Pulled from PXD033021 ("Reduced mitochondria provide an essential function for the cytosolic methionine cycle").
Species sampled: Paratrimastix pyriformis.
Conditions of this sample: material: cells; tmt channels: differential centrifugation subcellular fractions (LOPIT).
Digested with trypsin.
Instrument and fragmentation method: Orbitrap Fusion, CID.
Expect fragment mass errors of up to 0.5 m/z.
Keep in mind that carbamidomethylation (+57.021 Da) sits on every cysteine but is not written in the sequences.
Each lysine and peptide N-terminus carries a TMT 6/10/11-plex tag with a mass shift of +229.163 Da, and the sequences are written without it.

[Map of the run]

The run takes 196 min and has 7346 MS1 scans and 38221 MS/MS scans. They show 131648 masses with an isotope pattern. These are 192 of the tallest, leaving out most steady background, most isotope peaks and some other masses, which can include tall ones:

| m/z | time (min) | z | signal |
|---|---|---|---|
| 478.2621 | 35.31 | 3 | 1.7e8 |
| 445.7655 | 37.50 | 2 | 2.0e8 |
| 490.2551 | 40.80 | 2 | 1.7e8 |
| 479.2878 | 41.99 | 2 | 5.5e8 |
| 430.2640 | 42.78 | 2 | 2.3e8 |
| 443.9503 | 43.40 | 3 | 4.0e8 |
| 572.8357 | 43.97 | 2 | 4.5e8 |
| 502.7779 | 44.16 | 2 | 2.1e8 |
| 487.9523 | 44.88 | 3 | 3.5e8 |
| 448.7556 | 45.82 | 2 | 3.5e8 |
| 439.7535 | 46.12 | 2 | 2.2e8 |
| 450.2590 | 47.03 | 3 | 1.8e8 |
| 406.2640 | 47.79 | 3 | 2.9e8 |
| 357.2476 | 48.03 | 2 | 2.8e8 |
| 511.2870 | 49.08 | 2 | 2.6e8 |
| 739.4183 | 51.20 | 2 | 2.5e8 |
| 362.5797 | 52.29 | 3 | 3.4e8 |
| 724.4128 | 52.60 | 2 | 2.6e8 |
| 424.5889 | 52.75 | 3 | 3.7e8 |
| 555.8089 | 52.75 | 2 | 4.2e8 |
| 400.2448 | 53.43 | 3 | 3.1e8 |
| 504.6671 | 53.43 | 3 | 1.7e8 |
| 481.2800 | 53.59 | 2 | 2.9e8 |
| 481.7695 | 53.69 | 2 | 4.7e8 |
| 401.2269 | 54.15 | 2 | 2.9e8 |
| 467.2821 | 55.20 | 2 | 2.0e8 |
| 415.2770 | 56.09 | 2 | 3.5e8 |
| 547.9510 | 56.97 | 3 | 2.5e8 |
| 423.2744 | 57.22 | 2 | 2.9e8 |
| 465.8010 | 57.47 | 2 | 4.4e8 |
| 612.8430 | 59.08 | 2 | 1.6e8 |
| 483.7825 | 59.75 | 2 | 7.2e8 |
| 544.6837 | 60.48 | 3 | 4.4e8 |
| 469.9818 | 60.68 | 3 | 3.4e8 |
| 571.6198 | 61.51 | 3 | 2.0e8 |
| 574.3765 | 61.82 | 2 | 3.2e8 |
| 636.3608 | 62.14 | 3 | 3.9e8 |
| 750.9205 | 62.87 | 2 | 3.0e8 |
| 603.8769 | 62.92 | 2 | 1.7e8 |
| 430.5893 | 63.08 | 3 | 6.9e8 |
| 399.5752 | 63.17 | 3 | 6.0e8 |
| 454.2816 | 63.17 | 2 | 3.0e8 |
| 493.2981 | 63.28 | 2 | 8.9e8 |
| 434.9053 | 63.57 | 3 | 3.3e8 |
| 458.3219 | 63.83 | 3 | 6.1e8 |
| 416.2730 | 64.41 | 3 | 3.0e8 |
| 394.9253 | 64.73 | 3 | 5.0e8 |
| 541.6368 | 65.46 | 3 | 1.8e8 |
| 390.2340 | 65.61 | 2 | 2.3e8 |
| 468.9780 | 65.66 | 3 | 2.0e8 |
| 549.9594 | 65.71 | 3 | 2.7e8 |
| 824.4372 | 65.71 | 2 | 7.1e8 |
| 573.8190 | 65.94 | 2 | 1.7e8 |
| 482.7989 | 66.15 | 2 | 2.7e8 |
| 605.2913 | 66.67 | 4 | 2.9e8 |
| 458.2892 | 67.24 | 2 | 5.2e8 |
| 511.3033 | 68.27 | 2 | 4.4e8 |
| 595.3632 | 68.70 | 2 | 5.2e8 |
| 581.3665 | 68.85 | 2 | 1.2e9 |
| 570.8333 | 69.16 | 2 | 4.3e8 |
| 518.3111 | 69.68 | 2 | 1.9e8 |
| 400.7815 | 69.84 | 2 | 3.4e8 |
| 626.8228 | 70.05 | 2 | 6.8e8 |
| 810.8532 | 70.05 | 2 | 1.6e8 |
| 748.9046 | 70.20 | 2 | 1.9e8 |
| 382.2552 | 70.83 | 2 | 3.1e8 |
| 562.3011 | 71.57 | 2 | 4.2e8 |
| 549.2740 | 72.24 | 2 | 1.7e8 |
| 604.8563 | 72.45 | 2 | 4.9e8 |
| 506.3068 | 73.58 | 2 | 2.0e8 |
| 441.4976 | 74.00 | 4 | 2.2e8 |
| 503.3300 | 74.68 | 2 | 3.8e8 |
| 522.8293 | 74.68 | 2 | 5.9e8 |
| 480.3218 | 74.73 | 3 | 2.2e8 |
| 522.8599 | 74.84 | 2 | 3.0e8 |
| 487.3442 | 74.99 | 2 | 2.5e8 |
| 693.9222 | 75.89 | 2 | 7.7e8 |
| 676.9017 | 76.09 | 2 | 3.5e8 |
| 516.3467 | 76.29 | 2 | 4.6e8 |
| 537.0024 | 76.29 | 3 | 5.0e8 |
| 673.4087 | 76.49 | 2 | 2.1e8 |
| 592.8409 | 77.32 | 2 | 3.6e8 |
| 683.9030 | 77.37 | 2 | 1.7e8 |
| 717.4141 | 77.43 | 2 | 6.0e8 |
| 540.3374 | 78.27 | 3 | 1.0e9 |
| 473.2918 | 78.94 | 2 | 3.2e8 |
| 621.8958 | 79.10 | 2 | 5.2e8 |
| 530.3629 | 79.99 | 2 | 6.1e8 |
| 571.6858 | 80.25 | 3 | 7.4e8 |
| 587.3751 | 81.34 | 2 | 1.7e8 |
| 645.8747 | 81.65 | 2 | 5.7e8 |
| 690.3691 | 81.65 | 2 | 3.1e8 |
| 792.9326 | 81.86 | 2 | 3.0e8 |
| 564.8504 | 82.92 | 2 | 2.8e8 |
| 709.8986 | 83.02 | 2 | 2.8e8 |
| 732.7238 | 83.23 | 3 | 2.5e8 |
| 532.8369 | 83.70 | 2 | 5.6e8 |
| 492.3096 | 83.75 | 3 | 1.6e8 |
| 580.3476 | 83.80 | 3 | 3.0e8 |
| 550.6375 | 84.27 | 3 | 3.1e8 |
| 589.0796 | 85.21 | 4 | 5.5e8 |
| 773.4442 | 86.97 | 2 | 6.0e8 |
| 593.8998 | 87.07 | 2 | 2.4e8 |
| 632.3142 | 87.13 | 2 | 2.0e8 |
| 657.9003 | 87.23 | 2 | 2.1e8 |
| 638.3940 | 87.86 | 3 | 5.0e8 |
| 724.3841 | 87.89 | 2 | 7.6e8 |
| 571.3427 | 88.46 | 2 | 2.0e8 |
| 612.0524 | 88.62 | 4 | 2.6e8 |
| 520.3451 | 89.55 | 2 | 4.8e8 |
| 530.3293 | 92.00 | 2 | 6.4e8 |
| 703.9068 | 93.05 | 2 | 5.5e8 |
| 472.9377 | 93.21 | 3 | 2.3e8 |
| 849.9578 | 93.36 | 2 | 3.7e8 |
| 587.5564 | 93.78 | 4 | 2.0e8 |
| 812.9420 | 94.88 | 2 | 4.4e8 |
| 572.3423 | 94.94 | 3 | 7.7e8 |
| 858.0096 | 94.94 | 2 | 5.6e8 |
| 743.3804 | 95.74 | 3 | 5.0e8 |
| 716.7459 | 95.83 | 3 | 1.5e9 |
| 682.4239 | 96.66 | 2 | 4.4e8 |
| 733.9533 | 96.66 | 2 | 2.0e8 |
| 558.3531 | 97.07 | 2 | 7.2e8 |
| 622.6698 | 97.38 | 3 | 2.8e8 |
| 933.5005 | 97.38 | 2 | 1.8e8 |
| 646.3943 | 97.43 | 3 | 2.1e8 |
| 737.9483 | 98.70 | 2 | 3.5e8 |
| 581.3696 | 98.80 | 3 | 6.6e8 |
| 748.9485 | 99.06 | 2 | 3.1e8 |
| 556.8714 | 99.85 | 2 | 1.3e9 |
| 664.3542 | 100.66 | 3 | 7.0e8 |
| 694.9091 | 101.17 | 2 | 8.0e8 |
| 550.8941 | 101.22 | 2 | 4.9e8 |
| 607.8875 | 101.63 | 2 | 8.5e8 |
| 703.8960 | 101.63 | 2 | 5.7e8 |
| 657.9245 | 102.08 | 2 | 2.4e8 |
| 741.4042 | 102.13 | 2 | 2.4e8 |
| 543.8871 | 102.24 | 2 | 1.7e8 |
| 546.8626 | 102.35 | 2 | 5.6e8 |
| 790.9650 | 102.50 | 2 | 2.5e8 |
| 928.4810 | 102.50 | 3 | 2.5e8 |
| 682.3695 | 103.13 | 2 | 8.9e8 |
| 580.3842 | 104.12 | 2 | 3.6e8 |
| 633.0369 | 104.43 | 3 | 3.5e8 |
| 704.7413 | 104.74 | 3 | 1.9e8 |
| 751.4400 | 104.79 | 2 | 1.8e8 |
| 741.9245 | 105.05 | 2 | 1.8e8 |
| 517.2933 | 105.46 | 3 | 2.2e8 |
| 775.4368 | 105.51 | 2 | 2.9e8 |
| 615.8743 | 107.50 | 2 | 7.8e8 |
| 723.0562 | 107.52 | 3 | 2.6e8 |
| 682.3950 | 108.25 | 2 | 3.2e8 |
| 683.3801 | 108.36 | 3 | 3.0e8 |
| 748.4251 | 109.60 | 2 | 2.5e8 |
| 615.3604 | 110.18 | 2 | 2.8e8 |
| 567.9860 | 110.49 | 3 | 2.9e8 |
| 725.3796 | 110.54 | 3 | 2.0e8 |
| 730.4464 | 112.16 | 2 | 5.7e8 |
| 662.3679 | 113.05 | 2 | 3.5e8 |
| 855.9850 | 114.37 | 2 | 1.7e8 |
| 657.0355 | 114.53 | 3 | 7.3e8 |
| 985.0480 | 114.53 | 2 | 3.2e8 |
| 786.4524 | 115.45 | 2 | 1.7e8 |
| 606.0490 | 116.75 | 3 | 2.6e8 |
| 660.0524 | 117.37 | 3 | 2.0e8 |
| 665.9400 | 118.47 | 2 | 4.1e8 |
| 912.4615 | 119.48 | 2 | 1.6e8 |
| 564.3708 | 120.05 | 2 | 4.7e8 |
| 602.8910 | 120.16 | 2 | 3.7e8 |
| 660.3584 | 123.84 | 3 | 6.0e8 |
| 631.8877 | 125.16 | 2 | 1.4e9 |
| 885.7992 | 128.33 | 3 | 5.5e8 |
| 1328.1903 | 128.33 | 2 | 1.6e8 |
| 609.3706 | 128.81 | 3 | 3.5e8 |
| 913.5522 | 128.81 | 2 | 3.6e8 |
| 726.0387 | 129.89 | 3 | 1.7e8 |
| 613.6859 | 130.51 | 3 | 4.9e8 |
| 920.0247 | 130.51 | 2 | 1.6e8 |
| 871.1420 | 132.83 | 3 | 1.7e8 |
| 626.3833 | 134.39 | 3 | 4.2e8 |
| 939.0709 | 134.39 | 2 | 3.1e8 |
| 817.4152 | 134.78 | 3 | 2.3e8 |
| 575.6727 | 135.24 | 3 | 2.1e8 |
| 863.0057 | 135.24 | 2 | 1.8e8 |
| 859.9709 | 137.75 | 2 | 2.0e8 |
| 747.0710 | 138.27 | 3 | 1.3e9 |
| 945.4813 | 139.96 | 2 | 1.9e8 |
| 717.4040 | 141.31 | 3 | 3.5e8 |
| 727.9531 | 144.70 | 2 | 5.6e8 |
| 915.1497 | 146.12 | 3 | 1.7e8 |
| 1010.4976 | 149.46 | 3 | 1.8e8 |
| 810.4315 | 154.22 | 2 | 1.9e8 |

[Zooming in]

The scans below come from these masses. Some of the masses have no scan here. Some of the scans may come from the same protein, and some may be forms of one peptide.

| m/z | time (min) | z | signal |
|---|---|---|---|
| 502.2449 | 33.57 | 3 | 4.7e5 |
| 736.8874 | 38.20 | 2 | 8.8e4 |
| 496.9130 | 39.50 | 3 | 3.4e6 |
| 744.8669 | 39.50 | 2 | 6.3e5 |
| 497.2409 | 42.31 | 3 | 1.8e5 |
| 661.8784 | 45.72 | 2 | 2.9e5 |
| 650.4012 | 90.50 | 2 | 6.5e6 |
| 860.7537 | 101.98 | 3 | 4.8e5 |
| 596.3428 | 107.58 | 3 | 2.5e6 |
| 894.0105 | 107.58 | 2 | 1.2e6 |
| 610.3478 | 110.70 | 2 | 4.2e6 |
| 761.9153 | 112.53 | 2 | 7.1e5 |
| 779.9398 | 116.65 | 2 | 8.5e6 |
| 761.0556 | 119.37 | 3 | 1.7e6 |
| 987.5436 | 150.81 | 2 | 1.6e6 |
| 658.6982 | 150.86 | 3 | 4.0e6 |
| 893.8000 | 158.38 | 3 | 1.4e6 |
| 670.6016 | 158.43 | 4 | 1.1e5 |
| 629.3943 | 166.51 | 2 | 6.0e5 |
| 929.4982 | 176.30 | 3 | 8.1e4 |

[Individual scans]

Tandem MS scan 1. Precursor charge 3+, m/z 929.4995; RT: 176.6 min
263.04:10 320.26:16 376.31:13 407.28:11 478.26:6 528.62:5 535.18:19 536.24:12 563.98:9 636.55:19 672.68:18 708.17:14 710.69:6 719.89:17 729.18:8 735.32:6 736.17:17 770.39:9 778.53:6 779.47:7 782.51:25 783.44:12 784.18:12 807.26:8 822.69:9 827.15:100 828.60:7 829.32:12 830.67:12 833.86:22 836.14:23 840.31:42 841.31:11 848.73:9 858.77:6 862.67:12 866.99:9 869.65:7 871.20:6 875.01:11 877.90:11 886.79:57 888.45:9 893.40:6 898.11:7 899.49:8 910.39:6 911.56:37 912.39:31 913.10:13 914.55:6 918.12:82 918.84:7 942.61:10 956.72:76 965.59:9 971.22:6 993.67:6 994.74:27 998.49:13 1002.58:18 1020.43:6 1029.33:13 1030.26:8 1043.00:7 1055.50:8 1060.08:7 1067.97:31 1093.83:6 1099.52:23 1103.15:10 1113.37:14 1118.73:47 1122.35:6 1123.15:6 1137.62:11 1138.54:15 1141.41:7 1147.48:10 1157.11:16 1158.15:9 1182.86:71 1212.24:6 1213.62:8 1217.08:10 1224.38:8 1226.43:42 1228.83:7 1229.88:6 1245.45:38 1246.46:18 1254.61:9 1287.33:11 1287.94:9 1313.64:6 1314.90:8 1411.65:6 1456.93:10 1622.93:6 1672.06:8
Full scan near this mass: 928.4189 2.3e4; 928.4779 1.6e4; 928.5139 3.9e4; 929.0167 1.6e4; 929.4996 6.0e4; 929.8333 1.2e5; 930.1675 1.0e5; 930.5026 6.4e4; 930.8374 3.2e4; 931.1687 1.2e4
Match: no reliable match

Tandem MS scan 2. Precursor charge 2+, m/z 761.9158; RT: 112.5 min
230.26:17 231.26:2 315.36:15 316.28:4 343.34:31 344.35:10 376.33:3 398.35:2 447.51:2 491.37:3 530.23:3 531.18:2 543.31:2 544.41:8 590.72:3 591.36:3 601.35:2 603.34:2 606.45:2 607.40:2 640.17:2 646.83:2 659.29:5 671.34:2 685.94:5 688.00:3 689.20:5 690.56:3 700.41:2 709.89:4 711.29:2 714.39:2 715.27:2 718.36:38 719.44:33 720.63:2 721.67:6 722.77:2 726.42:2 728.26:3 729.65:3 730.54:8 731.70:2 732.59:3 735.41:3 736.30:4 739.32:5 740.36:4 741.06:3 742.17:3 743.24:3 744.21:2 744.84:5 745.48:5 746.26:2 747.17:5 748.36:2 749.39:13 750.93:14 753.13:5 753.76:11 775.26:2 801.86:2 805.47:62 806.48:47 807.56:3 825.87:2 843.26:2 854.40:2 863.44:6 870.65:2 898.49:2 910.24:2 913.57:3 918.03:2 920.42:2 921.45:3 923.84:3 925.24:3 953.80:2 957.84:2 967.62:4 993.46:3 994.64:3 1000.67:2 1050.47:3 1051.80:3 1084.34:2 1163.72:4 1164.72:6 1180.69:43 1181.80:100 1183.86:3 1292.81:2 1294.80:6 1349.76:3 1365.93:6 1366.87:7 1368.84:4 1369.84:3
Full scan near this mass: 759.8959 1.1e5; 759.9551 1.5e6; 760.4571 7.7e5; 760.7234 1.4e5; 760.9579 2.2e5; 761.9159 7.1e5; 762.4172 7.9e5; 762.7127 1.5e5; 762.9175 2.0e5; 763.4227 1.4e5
Match: LPYDGFAGLQGR - 99%
Annotated peaks:
y5	530.23
y6	601.35
y8	805.47
y9	920.42
y11	1180.69
b1	343.34
b3	603.34
b4	718.36
b7	993.46
b8	1050.47
b9	1163.72
y7-H2O	730.54
a1	315.36
a4	690.56
y7-H2O iso1	731.70

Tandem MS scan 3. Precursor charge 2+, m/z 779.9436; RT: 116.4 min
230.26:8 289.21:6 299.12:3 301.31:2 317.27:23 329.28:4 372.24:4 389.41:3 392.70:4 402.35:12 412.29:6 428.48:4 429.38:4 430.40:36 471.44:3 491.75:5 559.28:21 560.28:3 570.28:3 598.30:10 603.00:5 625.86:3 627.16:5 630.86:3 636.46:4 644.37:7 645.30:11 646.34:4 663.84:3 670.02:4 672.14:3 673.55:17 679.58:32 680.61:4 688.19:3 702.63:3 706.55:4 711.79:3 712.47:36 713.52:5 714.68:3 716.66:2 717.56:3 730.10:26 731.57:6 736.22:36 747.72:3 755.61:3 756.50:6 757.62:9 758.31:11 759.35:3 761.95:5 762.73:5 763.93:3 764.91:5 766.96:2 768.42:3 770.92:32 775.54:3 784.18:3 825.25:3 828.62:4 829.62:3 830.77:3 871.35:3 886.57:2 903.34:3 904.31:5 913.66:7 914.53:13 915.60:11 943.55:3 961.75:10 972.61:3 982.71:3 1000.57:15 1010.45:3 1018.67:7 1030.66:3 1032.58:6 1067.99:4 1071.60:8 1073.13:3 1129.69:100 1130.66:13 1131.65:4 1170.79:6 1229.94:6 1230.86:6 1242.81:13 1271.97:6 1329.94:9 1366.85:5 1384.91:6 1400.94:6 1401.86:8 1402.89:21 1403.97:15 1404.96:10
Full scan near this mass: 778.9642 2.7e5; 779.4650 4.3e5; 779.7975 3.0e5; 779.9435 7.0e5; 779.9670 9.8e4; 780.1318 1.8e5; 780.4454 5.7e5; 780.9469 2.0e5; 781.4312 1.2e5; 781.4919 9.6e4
Match: SLPAWSEAVTLR - 99%
Annotated peaks:
y3	389.41
y5	559.28
y7	775.54
y8	961.75
y9	1032.58
y10	1129.69
y11	1242.81
b1	317.27
b2	430.40
b4	598.30
b7	1000.57
b8	1071.60
b9	1170.79
b11	1384.91
y4-NH3	471.44
y8-H2O	943.55
b2-H2O	412.29
b11-H2O	1366.85
a1	289.21
a2	402.35
a5	756.50
a7	972.61
precursor-H2O 2+	770.92
y5 iso1	560.28
y10 iso1	1130.66

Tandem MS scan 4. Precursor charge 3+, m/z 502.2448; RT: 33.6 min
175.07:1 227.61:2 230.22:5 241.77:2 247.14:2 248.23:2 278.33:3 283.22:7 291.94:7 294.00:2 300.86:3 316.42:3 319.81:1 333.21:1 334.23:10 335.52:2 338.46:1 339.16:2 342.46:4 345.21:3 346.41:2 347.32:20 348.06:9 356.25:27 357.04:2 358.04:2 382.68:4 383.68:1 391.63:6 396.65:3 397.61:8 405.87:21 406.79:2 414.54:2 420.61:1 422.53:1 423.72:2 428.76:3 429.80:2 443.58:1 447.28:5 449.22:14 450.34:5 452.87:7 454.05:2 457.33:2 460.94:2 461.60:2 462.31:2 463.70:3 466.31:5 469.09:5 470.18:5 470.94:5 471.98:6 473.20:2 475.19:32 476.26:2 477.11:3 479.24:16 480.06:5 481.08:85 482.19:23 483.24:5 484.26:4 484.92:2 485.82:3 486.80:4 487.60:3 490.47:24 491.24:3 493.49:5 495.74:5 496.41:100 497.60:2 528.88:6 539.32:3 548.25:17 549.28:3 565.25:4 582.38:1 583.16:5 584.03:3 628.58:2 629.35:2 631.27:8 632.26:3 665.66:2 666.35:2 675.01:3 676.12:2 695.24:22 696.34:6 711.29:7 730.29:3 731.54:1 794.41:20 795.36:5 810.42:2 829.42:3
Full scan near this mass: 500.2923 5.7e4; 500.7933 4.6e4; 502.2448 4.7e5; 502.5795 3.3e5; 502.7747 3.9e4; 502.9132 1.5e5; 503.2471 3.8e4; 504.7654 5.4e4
Match: DHTQVM[Oxidation]VNCR - 99%
Annotated peaks:
y3	449.22
y4	548.25
y5	695.24
y5 2+	348.06
y6	794.41
y6 2+	397.61
b1	345.21
b4	711.29
b4 2+	356.25
b5	810.42
b5 2+	405.87
b6 2+	479.24
b3-H2O	565.25
precursor-H2O 3+	496.41
y3 iso1	450.34
y4 iso1	549.28
y5 iso1	696.34
y6 iso1	795.36

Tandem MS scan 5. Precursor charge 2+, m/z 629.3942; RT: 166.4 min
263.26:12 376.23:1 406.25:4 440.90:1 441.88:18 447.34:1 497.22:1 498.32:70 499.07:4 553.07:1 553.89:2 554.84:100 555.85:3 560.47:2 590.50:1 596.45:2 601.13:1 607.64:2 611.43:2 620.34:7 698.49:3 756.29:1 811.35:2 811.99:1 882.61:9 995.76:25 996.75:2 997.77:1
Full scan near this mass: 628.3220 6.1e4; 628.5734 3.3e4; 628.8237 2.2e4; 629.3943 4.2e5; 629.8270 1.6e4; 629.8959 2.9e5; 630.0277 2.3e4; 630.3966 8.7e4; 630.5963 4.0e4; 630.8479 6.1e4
Match: IVQQIAILM - 99%
Annotated peaks:
y2	263.26
b4	698.49
b5	811.35
b6	882.61
b7	995.76
precursor-H2O 2+	620.34
b7 iso1	996.75

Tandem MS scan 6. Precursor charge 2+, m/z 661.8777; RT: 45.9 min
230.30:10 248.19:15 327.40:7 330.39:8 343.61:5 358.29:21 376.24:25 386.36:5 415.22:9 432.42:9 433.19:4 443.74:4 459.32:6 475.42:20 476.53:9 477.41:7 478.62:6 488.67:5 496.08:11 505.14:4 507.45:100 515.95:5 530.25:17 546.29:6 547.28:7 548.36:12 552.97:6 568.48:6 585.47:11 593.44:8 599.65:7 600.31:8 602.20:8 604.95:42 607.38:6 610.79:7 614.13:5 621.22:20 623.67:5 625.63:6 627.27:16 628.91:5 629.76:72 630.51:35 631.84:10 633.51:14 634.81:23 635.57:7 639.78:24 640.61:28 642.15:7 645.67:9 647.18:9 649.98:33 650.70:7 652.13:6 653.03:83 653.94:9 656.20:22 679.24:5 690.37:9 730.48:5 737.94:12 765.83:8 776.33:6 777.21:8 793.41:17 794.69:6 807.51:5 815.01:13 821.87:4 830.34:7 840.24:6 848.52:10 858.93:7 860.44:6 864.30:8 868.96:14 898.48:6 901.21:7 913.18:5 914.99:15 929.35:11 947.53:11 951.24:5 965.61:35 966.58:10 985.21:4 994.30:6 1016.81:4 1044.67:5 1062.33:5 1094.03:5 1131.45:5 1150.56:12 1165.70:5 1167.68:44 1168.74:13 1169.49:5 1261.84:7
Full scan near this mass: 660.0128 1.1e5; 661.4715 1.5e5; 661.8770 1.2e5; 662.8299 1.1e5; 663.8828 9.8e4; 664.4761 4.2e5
Match: QTACSAVK - 99%
Annotated peaks:
y1	376.24
y2	475.42
y3	546.29
y4	633.51
y5	793.41
y7	965.61
b1	358.29
b2	459.32
b3	530.25
b4	690.37
b6	848.52
b7	947.53
a1	330.39
precursor-H2O 2+	653.03
y7 iso1	966.58

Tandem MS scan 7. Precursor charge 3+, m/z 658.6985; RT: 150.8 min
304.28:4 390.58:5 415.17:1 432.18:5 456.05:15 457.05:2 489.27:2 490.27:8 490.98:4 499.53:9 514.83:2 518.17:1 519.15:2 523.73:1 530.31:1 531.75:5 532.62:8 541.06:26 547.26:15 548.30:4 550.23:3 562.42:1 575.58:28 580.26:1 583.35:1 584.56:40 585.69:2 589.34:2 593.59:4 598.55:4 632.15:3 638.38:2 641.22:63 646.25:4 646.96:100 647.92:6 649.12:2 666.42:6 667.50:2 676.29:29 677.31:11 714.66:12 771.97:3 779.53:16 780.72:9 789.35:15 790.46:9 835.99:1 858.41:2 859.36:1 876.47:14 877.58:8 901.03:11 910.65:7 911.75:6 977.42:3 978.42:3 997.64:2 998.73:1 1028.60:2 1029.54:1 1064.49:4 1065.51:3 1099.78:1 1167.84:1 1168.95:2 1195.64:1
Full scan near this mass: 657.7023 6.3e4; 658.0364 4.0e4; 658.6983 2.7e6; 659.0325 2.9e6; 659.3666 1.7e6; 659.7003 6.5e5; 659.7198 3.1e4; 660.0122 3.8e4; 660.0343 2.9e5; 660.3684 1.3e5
Match: ILPLLMSTSLEDQER - 99%
Annotated peaks:
y2	304.28
y3	432.18
y4	547.26
y5	676.29
y6	789.35
y7	876.47
y8	977.42
y9	1064.49
y9 2+	532.62
y10 2+	598.55
b4	666.42
b5	779.53
b6	910.65
b6 2+	456.05
b7	997.64
b7 2+	499.53
b9 2+	593.59
b11 2+	714.66
b12 2+	771.97
y10-H2O 2+	589.34
b7-H2O 2+	490.27
b8-H2O 2+	541.06
b9-H2O 2+	584.56
b10-H2O 2+	641.22
y4 iso1	548.30
b4 iso1	667.50
y5 iso1	677.31
b5 iso1	780.72
y6 iso1	790.46
y7 iso1	877.58
y9 iso1	1065.51

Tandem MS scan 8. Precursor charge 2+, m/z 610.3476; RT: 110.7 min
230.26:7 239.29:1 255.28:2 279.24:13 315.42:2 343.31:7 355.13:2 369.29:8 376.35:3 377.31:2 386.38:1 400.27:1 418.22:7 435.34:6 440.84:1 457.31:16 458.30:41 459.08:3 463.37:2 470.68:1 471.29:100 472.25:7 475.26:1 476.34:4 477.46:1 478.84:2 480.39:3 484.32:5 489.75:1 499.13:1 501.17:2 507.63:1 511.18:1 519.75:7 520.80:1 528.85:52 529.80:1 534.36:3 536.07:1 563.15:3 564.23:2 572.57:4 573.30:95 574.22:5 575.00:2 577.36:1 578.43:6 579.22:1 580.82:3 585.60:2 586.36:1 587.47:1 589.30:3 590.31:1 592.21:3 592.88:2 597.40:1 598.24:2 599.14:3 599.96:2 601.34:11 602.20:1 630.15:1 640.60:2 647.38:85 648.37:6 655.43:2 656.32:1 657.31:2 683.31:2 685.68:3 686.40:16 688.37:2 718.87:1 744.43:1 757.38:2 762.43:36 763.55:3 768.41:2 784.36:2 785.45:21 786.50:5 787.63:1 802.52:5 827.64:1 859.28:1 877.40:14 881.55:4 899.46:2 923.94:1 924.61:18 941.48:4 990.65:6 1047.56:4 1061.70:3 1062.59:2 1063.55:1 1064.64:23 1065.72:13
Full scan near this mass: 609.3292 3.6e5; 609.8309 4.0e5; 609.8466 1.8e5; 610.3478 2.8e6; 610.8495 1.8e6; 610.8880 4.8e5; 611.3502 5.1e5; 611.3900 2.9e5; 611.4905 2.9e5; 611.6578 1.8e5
Match: LDDLVRPY - 99%
Annotated peaks:
y2	279.24
y3	435.34
y4	534.36
y5	647.38
y6	762.43
y7	877.40
b1	343.31
b2	458.30
b3	573.30
b4	686.40
b5	785.45
b6	941.48
b6 2+	471.29
y3-NH3	418.22
b6-NH3	924.61
precursor-H2O 2+	601.34
b3 iso1	574.22
y5 iso1	648.37
y6 iso1	763.55
b5 iso1	786.50

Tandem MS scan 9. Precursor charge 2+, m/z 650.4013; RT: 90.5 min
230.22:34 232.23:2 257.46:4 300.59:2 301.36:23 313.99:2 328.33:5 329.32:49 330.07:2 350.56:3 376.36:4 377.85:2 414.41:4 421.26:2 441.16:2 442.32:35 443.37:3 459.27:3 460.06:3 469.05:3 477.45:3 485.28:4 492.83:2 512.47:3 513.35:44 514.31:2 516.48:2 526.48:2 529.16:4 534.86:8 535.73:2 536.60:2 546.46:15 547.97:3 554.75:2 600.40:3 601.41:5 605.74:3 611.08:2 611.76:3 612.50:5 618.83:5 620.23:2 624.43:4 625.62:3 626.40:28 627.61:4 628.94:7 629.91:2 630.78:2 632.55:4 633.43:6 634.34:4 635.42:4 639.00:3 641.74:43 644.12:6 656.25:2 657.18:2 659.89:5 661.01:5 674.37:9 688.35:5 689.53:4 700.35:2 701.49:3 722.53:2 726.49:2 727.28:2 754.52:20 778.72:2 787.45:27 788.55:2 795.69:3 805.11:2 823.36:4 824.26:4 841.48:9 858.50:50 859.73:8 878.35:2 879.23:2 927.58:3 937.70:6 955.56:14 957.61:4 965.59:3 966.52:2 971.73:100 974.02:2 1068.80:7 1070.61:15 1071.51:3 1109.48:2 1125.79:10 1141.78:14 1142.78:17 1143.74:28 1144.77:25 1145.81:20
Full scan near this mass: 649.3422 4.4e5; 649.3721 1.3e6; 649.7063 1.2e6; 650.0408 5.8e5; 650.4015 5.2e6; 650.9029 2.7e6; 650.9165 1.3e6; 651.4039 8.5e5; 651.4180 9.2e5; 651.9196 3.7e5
Match: VIALQSNLGR - 99%
Annotated peaks:
y2	232.23
y4	459.27
y5	546.46
y6	674.37
y7	787.45
y8	858.50
y9	971.73
b1	329.32
b2	442.32
b3	513.35
b4	626.40
b5	754.52
b7	955.56
b8	1068.80
b9	1125.79
a1	301.36
a2	414.41
a3	485.28
b6 or y8-NH3	841.48
precursor-H2O 2+	641.74
b2 iso1	443.37
b3 iso1	514.31
y7 iso1	788.55

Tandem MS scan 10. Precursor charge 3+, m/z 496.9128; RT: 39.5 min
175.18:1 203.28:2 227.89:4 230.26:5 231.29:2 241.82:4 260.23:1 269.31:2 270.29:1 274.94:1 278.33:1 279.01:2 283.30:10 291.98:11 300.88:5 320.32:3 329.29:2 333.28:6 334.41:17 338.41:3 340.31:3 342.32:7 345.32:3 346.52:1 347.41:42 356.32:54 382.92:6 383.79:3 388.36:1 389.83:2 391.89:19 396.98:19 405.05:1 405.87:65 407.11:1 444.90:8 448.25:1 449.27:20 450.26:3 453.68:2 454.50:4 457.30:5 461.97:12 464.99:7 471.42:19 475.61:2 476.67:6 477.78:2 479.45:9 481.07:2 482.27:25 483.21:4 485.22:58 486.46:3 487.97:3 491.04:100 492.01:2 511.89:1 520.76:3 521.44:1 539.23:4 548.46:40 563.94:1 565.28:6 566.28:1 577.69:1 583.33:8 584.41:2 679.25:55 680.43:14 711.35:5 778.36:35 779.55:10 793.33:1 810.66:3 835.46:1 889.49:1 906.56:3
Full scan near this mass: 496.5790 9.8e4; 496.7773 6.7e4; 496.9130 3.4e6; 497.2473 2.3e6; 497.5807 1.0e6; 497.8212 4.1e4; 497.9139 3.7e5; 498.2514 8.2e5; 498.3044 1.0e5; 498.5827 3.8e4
Relative to scan 4, the neutral mass is about 16.00 Da lighter. Recurring here: that scan's b1, b4, b4 2+, b5 2+, y3 and y4. Moved by the same mass, divided by the ion's charge: scan 4's b6 2+ to 471.42, y5 to 679.25, y5 2+ to 340.31, y6 to 778.36, y6 2+ to 389.83.
Match: DHTQVMVNCR - 99%
Annotated peaks:
y3	449.27
y4	548.46
y5	679.25
y5 2+	340.31
y6	778.36
y6 2+	389.83
y7	906.56
b1	345.32
b2	482.27
b3	583.33
b3 2+	291.98
b4	711.35
b4 2+	356.32
b5 2+	405.87
b6 2+	471.42
b7 2+	520.76
b3-H2O	565.28
b3-H2O 2+	283.30
b5-H2O 2+	396.98
precursor-H2O 3+	491.04
y3 iso1	450.26
b2 iso1	483.21
b3-H2O iso1	566.28
b3 iso1	584.41
y5 iso1	680.43
y6 iso1	779.55

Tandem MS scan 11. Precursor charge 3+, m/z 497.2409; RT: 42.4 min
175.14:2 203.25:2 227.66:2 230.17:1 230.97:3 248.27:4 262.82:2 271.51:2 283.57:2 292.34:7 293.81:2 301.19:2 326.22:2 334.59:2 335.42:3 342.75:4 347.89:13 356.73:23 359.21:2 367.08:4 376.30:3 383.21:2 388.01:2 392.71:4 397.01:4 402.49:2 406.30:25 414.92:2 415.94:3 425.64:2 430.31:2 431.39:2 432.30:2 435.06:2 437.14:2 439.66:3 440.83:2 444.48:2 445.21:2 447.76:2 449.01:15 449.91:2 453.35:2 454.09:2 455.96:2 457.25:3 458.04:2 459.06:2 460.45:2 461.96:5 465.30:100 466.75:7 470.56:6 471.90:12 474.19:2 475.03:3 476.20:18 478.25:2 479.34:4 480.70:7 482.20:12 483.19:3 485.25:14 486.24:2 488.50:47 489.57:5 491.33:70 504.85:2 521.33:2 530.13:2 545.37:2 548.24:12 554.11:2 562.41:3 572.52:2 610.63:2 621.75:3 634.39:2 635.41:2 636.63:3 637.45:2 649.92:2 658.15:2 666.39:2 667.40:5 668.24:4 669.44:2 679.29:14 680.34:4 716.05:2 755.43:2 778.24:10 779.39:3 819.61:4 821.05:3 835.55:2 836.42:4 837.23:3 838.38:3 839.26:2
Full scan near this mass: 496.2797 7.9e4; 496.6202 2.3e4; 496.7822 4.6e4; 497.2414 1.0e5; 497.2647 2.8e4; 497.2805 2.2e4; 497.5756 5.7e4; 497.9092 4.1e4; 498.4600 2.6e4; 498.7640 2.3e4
Relative to scan 10, this peptide measures about 0.98 Da heavier. Recurring here: that scan's b2, b4 2+, b5 2+, b6 2+, y3, y4, y5 and y6.
Match: DHTQ[Deamidated]VMVNCR - 95%
Annotated peaks:
y3	449.01
y4	548.24
y5	679.29
y6	778.24
b2	482.20
b4 2+	356.73
b5 2+	406.30
b6 2+	471.90
precursor-H2O 3+	491.33
y3 iso1	449.91
b2 iso1	483.19
y5 iso1	680.34
y6 iso1	779.39

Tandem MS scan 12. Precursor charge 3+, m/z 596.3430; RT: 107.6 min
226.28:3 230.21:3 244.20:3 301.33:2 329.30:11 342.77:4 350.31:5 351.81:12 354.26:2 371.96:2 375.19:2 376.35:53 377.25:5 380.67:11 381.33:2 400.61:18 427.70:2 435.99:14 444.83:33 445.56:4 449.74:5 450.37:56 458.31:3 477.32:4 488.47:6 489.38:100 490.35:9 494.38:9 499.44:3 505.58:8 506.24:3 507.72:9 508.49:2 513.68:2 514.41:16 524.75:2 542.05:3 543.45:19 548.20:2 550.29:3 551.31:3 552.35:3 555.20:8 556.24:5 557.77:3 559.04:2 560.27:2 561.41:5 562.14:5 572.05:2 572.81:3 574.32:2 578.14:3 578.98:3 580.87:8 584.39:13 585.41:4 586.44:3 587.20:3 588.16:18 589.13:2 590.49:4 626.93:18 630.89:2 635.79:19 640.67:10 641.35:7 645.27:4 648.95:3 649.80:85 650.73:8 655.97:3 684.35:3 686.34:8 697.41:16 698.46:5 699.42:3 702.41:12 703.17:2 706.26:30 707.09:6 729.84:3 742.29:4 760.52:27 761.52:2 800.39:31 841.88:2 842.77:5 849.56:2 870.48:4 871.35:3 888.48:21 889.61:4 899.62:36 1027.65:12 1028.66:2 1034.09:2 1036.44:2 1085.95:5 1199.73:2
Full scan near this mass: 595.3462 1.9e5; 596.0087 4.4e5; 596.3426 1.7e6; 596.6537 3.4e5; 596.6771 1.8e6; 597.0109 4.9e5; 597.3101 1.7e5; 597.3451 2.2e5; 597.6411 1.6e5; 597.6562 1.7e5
Match: VPEMNVQN[Deamidated]GVLK - 99%
Annotated peaks:
y1	376.35
y2	489.38
y5	760.52
y6	888.48
y6 2+	444.83
y7 2+	494.38
b1	329.30
b3	555.20
b4	686.34
b5	800.39
b6	899.62
b6 2+	450.37
b7	1027.65
b7 2+	514.41
b9	1199.73
b10 2+	649.80
b11 2+	706.26
b11-H2O 2+	697.41
a1	301.33
y1 iso1	377.25
y2 iso1	490.35
y5 iso1	761.52
y6 iso1	889.61
b7 iso1	1028.66

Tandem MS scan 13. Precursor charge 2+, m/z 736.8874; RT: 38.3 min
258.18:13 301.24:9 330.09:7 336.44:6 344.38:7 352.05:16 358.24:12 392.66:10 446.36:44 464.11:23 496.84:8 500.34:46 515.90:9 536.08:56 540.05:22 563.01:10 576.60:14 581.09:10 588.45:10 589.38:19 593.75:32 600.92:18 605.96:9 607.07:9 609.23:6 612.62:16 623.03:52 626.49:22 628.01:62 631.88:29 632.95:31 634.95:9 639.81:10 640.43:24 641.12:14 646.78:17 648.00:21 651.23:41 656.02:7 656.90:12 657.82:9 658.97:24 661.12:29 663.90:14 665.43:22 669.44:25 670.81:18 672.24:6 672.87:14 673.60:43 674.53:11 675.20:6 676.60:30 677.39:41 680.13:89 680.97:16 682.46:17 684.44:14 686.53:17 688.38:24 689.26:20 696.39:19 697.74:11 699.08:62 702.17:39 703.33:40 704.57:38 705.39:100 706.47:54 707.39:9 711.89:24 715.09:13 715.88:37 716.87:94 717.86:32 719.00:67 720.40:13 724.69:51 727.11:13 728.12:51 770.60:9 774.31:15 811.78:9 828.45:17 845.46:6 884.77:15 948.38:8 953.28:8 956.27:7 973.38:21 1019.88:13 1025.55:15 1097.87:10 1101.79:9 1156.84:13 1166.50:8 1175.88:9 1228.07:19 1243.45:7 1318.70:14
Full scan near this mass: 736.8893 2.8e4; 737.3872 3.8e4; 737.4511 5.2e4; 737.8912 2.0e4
Match: no peptide assigned

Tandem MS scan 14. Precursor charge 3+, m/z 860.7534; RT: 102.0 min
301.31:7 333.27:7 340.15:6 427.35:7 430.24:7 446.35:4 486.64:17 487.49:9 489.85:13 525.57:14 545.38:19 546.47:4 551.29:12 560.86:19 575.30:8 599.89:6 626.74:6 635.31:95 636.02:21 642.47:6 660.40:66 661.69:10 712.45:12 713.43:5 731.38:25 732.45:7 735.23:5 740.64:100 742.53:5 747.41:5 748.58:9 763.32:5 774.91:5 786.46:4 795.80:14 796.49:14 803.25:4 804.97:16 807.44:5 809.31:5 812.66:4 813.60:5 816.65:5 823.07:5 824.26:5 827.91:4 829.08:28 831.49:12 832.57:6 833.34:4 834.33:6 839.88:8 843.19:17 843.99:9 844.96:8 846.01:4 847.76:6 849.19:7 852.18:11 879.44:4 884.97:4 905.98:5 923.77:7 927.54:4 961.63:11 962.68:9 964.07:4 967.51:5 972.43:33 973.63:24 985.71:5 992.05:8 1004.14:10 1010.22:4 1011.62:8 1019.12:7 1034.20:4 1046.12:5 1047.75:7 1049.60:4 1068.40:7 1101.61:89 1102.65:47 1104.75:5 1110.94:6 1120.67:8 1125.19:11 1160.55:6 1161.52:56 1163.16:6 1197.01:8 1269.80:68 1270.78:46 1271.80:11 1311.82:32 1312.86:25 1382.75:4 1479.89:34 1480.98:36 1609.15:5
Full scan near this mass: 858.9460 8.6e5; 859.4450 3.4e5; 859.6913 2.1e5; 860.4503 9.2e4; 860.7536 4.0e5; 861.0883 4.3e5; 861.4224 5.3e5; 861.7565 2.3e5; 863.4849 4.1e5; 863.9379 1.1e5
Match: AEDDAQIEPLPAEEMHEIASR - 99%
Annotated peaks:
y3	333.27
y4	446.35
y5	575.30
y6	712.45
y11	1269.80
y11 2+	635.31
y12	1382.75
b1	301.31
b3	545.38
b4	660.40
b5	731.38
b10	1311.82
b4-H2O	642.47
a6	831.49
y9 2+ or b8 2+	551.29
y13 2+ or b12 2+	740.64
y14 2+ or b13 2+	804.97
y8 or b7	972.43
y9 or b8	1101.61
y13 or b12	1479.89
b3 iso1	546.47
b5 iso1	732.45
y11 iso1	1270.78
b10 iso1	1312.86

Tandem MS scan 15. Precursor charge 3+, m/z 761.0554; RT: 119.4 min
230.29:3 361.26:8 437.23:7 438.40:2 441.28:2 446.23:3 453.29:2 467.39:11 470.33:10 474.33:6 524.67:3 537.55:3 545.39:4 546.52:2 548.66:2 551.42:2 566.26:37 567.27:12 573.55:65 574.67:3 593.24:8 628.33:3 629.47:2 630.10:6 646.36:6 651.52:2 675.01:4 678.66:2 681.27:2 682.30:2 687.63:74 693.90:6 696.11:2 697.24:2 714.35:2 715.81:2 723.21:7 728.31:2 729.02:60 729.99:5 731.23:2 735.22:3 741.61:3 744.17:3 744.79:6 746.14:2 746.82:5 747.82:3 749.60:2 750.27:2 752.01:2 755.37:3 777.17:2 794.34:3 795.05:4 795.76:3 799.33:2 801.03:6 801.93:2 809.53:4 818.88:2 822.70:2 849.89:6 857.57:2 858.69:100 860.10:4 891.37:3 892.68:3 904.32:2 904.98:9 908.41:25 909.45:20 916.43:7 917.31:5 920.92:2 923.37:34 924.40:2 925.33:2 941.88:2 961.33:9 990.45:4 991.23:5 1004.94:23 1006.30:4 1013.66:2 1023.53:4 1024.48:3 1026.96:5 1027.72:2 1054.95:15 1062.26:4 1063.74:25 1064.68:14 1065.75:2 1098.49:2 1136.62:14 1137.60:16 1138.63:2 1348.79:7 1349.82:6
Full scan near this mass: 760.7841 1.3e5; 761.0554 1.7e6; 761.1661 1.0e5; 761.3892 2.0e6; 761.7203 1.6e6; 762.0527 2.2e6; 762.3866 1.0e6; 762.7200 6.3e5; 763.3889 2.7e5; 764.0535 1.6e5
Match: MIATMRPDIDNLDEYVR - 99%
Annotated peaks:
y3	437.23
y4	566.26
y5	681.27
y6	794.34
y7	908.41
y8	1023.53
y9	1136.62
y11	1348.79
y11 2+	675.01
y16 2+	961.33
b1	361.26
b2	474.33
b3	545.39
b4	646.36
b6 2+	467.39
b8 2+	573.55
b10 2+	687.63
b12 2+	801.03
b13 2+	858.69
b14 2+	923.37
b15 2+	1004.94
y3 iso1	438.40
y4 iso1	567.27
y11 iso1	1349.82

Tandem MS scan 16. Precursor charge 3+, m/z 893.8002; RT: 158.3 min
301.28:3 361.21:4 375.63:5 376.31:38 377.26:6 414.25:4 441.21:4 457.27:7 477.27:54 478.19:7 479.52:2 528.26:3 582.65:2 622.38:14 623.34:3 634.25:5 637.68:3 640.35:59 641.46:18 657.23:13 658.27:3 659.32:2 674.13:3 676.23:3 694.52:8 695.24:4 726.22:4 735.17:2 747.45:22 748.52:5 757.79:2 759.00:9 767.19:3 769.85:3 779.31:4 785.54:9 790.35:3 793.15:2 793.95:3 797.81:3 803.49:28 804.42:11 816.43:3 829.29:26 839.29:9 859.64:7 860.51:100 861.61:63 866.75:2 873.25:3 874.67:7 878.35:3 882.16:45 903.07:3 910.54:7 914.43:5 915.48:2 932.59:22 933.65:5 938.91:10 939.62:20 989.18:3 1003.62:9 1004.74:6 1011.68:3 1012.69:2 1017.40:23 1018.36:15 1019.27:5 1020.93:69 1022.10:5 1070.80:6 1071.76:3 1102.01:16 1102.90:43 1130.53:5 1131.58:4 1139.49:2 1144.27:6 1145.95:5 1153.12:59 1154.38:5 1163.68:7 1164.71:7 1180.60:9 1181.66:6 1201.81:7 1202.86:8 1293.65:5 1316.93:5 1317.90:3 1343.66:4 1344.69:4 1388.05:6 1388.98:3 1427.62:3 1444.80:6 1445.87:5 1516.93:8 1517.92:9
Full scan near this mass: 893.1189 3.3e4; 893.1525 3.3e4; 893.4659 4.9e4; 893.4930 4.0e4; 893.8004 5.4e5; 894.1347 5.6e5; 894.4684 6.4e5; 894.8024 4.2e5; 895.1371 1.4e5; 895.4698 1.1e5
Match: AIGYIIPLMDAECAEYYTK - 99%
Annotated peaks:
y1	376.31
y2	477.27
y3	640.35
y4	803.49
y5	932.59
y6	1003.62
y7	1163.68
y13 2+	910.54
b1	301.28
b2	414.25
b5	747.45
b6	860.51
b8	1070.80
b9	1201.81
b11 2+	694.52
b12	1516.93
b12 2+	759.00
b13 2+	839.29
b15 2+	938.91
b16 2+	1020.93
b17 2+	1102.01
y3-H2O	622.38
y5-H2O	914.43
b7-H2O	939.62
y1 iso1	377.26
y2 iso1	478.19
y3 iso1	641.46
b5 iso1	748.52
y4 iso1	804.42
b6 iso1	861.61
y5 iso1	933.65
y6 iso1	1004.74
b8 iso1	1071.76
b12 iso1	1517.92

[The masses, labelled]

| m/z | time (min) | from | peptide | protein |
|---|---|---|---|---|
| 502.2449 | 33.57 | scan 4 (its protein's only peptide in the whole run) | DHTQVM[Oxidation]VNCR | Small nuclear ribonucleoprotein Sm D2 (A0ABQ8UGW1) (rests on one peptide) |
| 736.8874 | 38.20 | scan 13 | no label | - |
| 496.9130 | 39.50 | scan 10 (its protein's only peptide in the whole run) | DHTQVMVNCR | Small nuclear ribonucleoprotein Sm D2 (A0ABQ8UGW1) (rests on one peptide) |
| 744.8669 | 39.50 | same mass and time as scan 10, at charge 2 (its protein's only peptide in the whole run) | DHTQVMVNCR | Small nuclear ribonucleoprotein Sm D2 (A0ABQ8UGW1) (rests on one peptide) |
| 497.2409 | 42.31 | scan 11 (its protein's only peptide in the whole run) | DHTQ[Deamidated]VMVNCR | Small nuclear ribonucleoprotein Sm D2 (A0ABQ8UGW1) (rests on one peptide) |
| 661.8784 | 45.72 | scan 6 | QTACSAVK | Splicing factor 3B subunit 1 (A0ABQ8UEZ7) |
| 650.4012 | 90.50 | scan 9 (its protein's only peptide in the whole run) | VIALQSNLGR | PH domain-containing protein (A0ABQ8UVQ2) (rests on one peptide) |
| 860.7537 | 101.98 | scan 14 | AEDDAQIEPLPAEEMHEIASR | Uncharacterized protein (A0ABQ8UIX3) |
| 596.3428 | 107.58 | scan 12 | VPEMNVQN[Deamidated]GVLK | Splicing factor 3B subunit 1 (A0ABQ8UEZ7) |
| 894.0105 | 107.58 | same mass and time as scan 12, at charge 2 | VPEMNVQN[Deamidated]GVLK | Splicing factor 3B subunit 1 (A0ABQ8UEZ7) |
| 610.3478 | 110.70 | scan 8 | LDDLVRPY | Splicing factor 3B subunit 1 (A0ABQ8UEZ7) |
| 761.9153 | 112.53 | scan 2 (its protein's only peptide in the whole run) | LPYDGFAGLQGR | E3 ubiquitin-protein ligase HACE1 (A0ABQ8UX17) (rests on one peptide) |
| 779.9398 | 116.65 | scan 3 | SLPAWSEAVTLR | Uncharacterized protein (A0ABQ8UIX3) |
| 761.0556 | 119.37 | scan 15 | MIATMRPDIDNLDEYVR | Splicing factor 3B subunit 1 (A0ABQ8UEZ7) |
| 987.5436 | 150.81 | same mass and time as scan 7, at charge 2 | ILPLLMSTSLEDQER | Splicing factor 3B subunit 1 (A0ABQ8UEZ7) |
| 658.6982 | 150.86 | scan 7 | ILPLLMSTSLEDQER | Splicing factor 3B subunit 1 (A0ABQ8UEZ7) |
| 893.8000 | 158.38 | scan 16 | AIGYIIPLMDAECAEYYTK | Splicing factor 3B subunit 1 (A0ABQ8UEZ7) |
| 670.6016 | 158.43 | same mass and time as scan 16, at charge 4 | AIGYIIPLMDAECAEYYTK | Splicing factor 3B subunit 1 (A0ABQ8UEZ7) |
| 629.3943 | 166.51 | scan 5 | IVQQIAILM | Splicing factor 3B subunit 1 (A0ABQ8UEZ7) |
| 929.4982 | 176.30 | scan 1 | no label | - |

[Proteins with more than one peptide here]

- Scans 3 and 14: 2 peptides of Uncharacterized protein (PAPYR_7889, A0ABQ8UIX3). These scans cover residues 292-312 and 504-515 of its 662 residues.
- Scans 5, 6, 7, 8, 12, 15 and 16: 7 peptides of Splicing factor 3B subunit 1 (PAPYR_8984, A0ABQ8UEZ7). These scans cover residues 75-89, 103-110, 149-165, 207-215, 289-307, 692-703 and 740-747 of its 858 residues.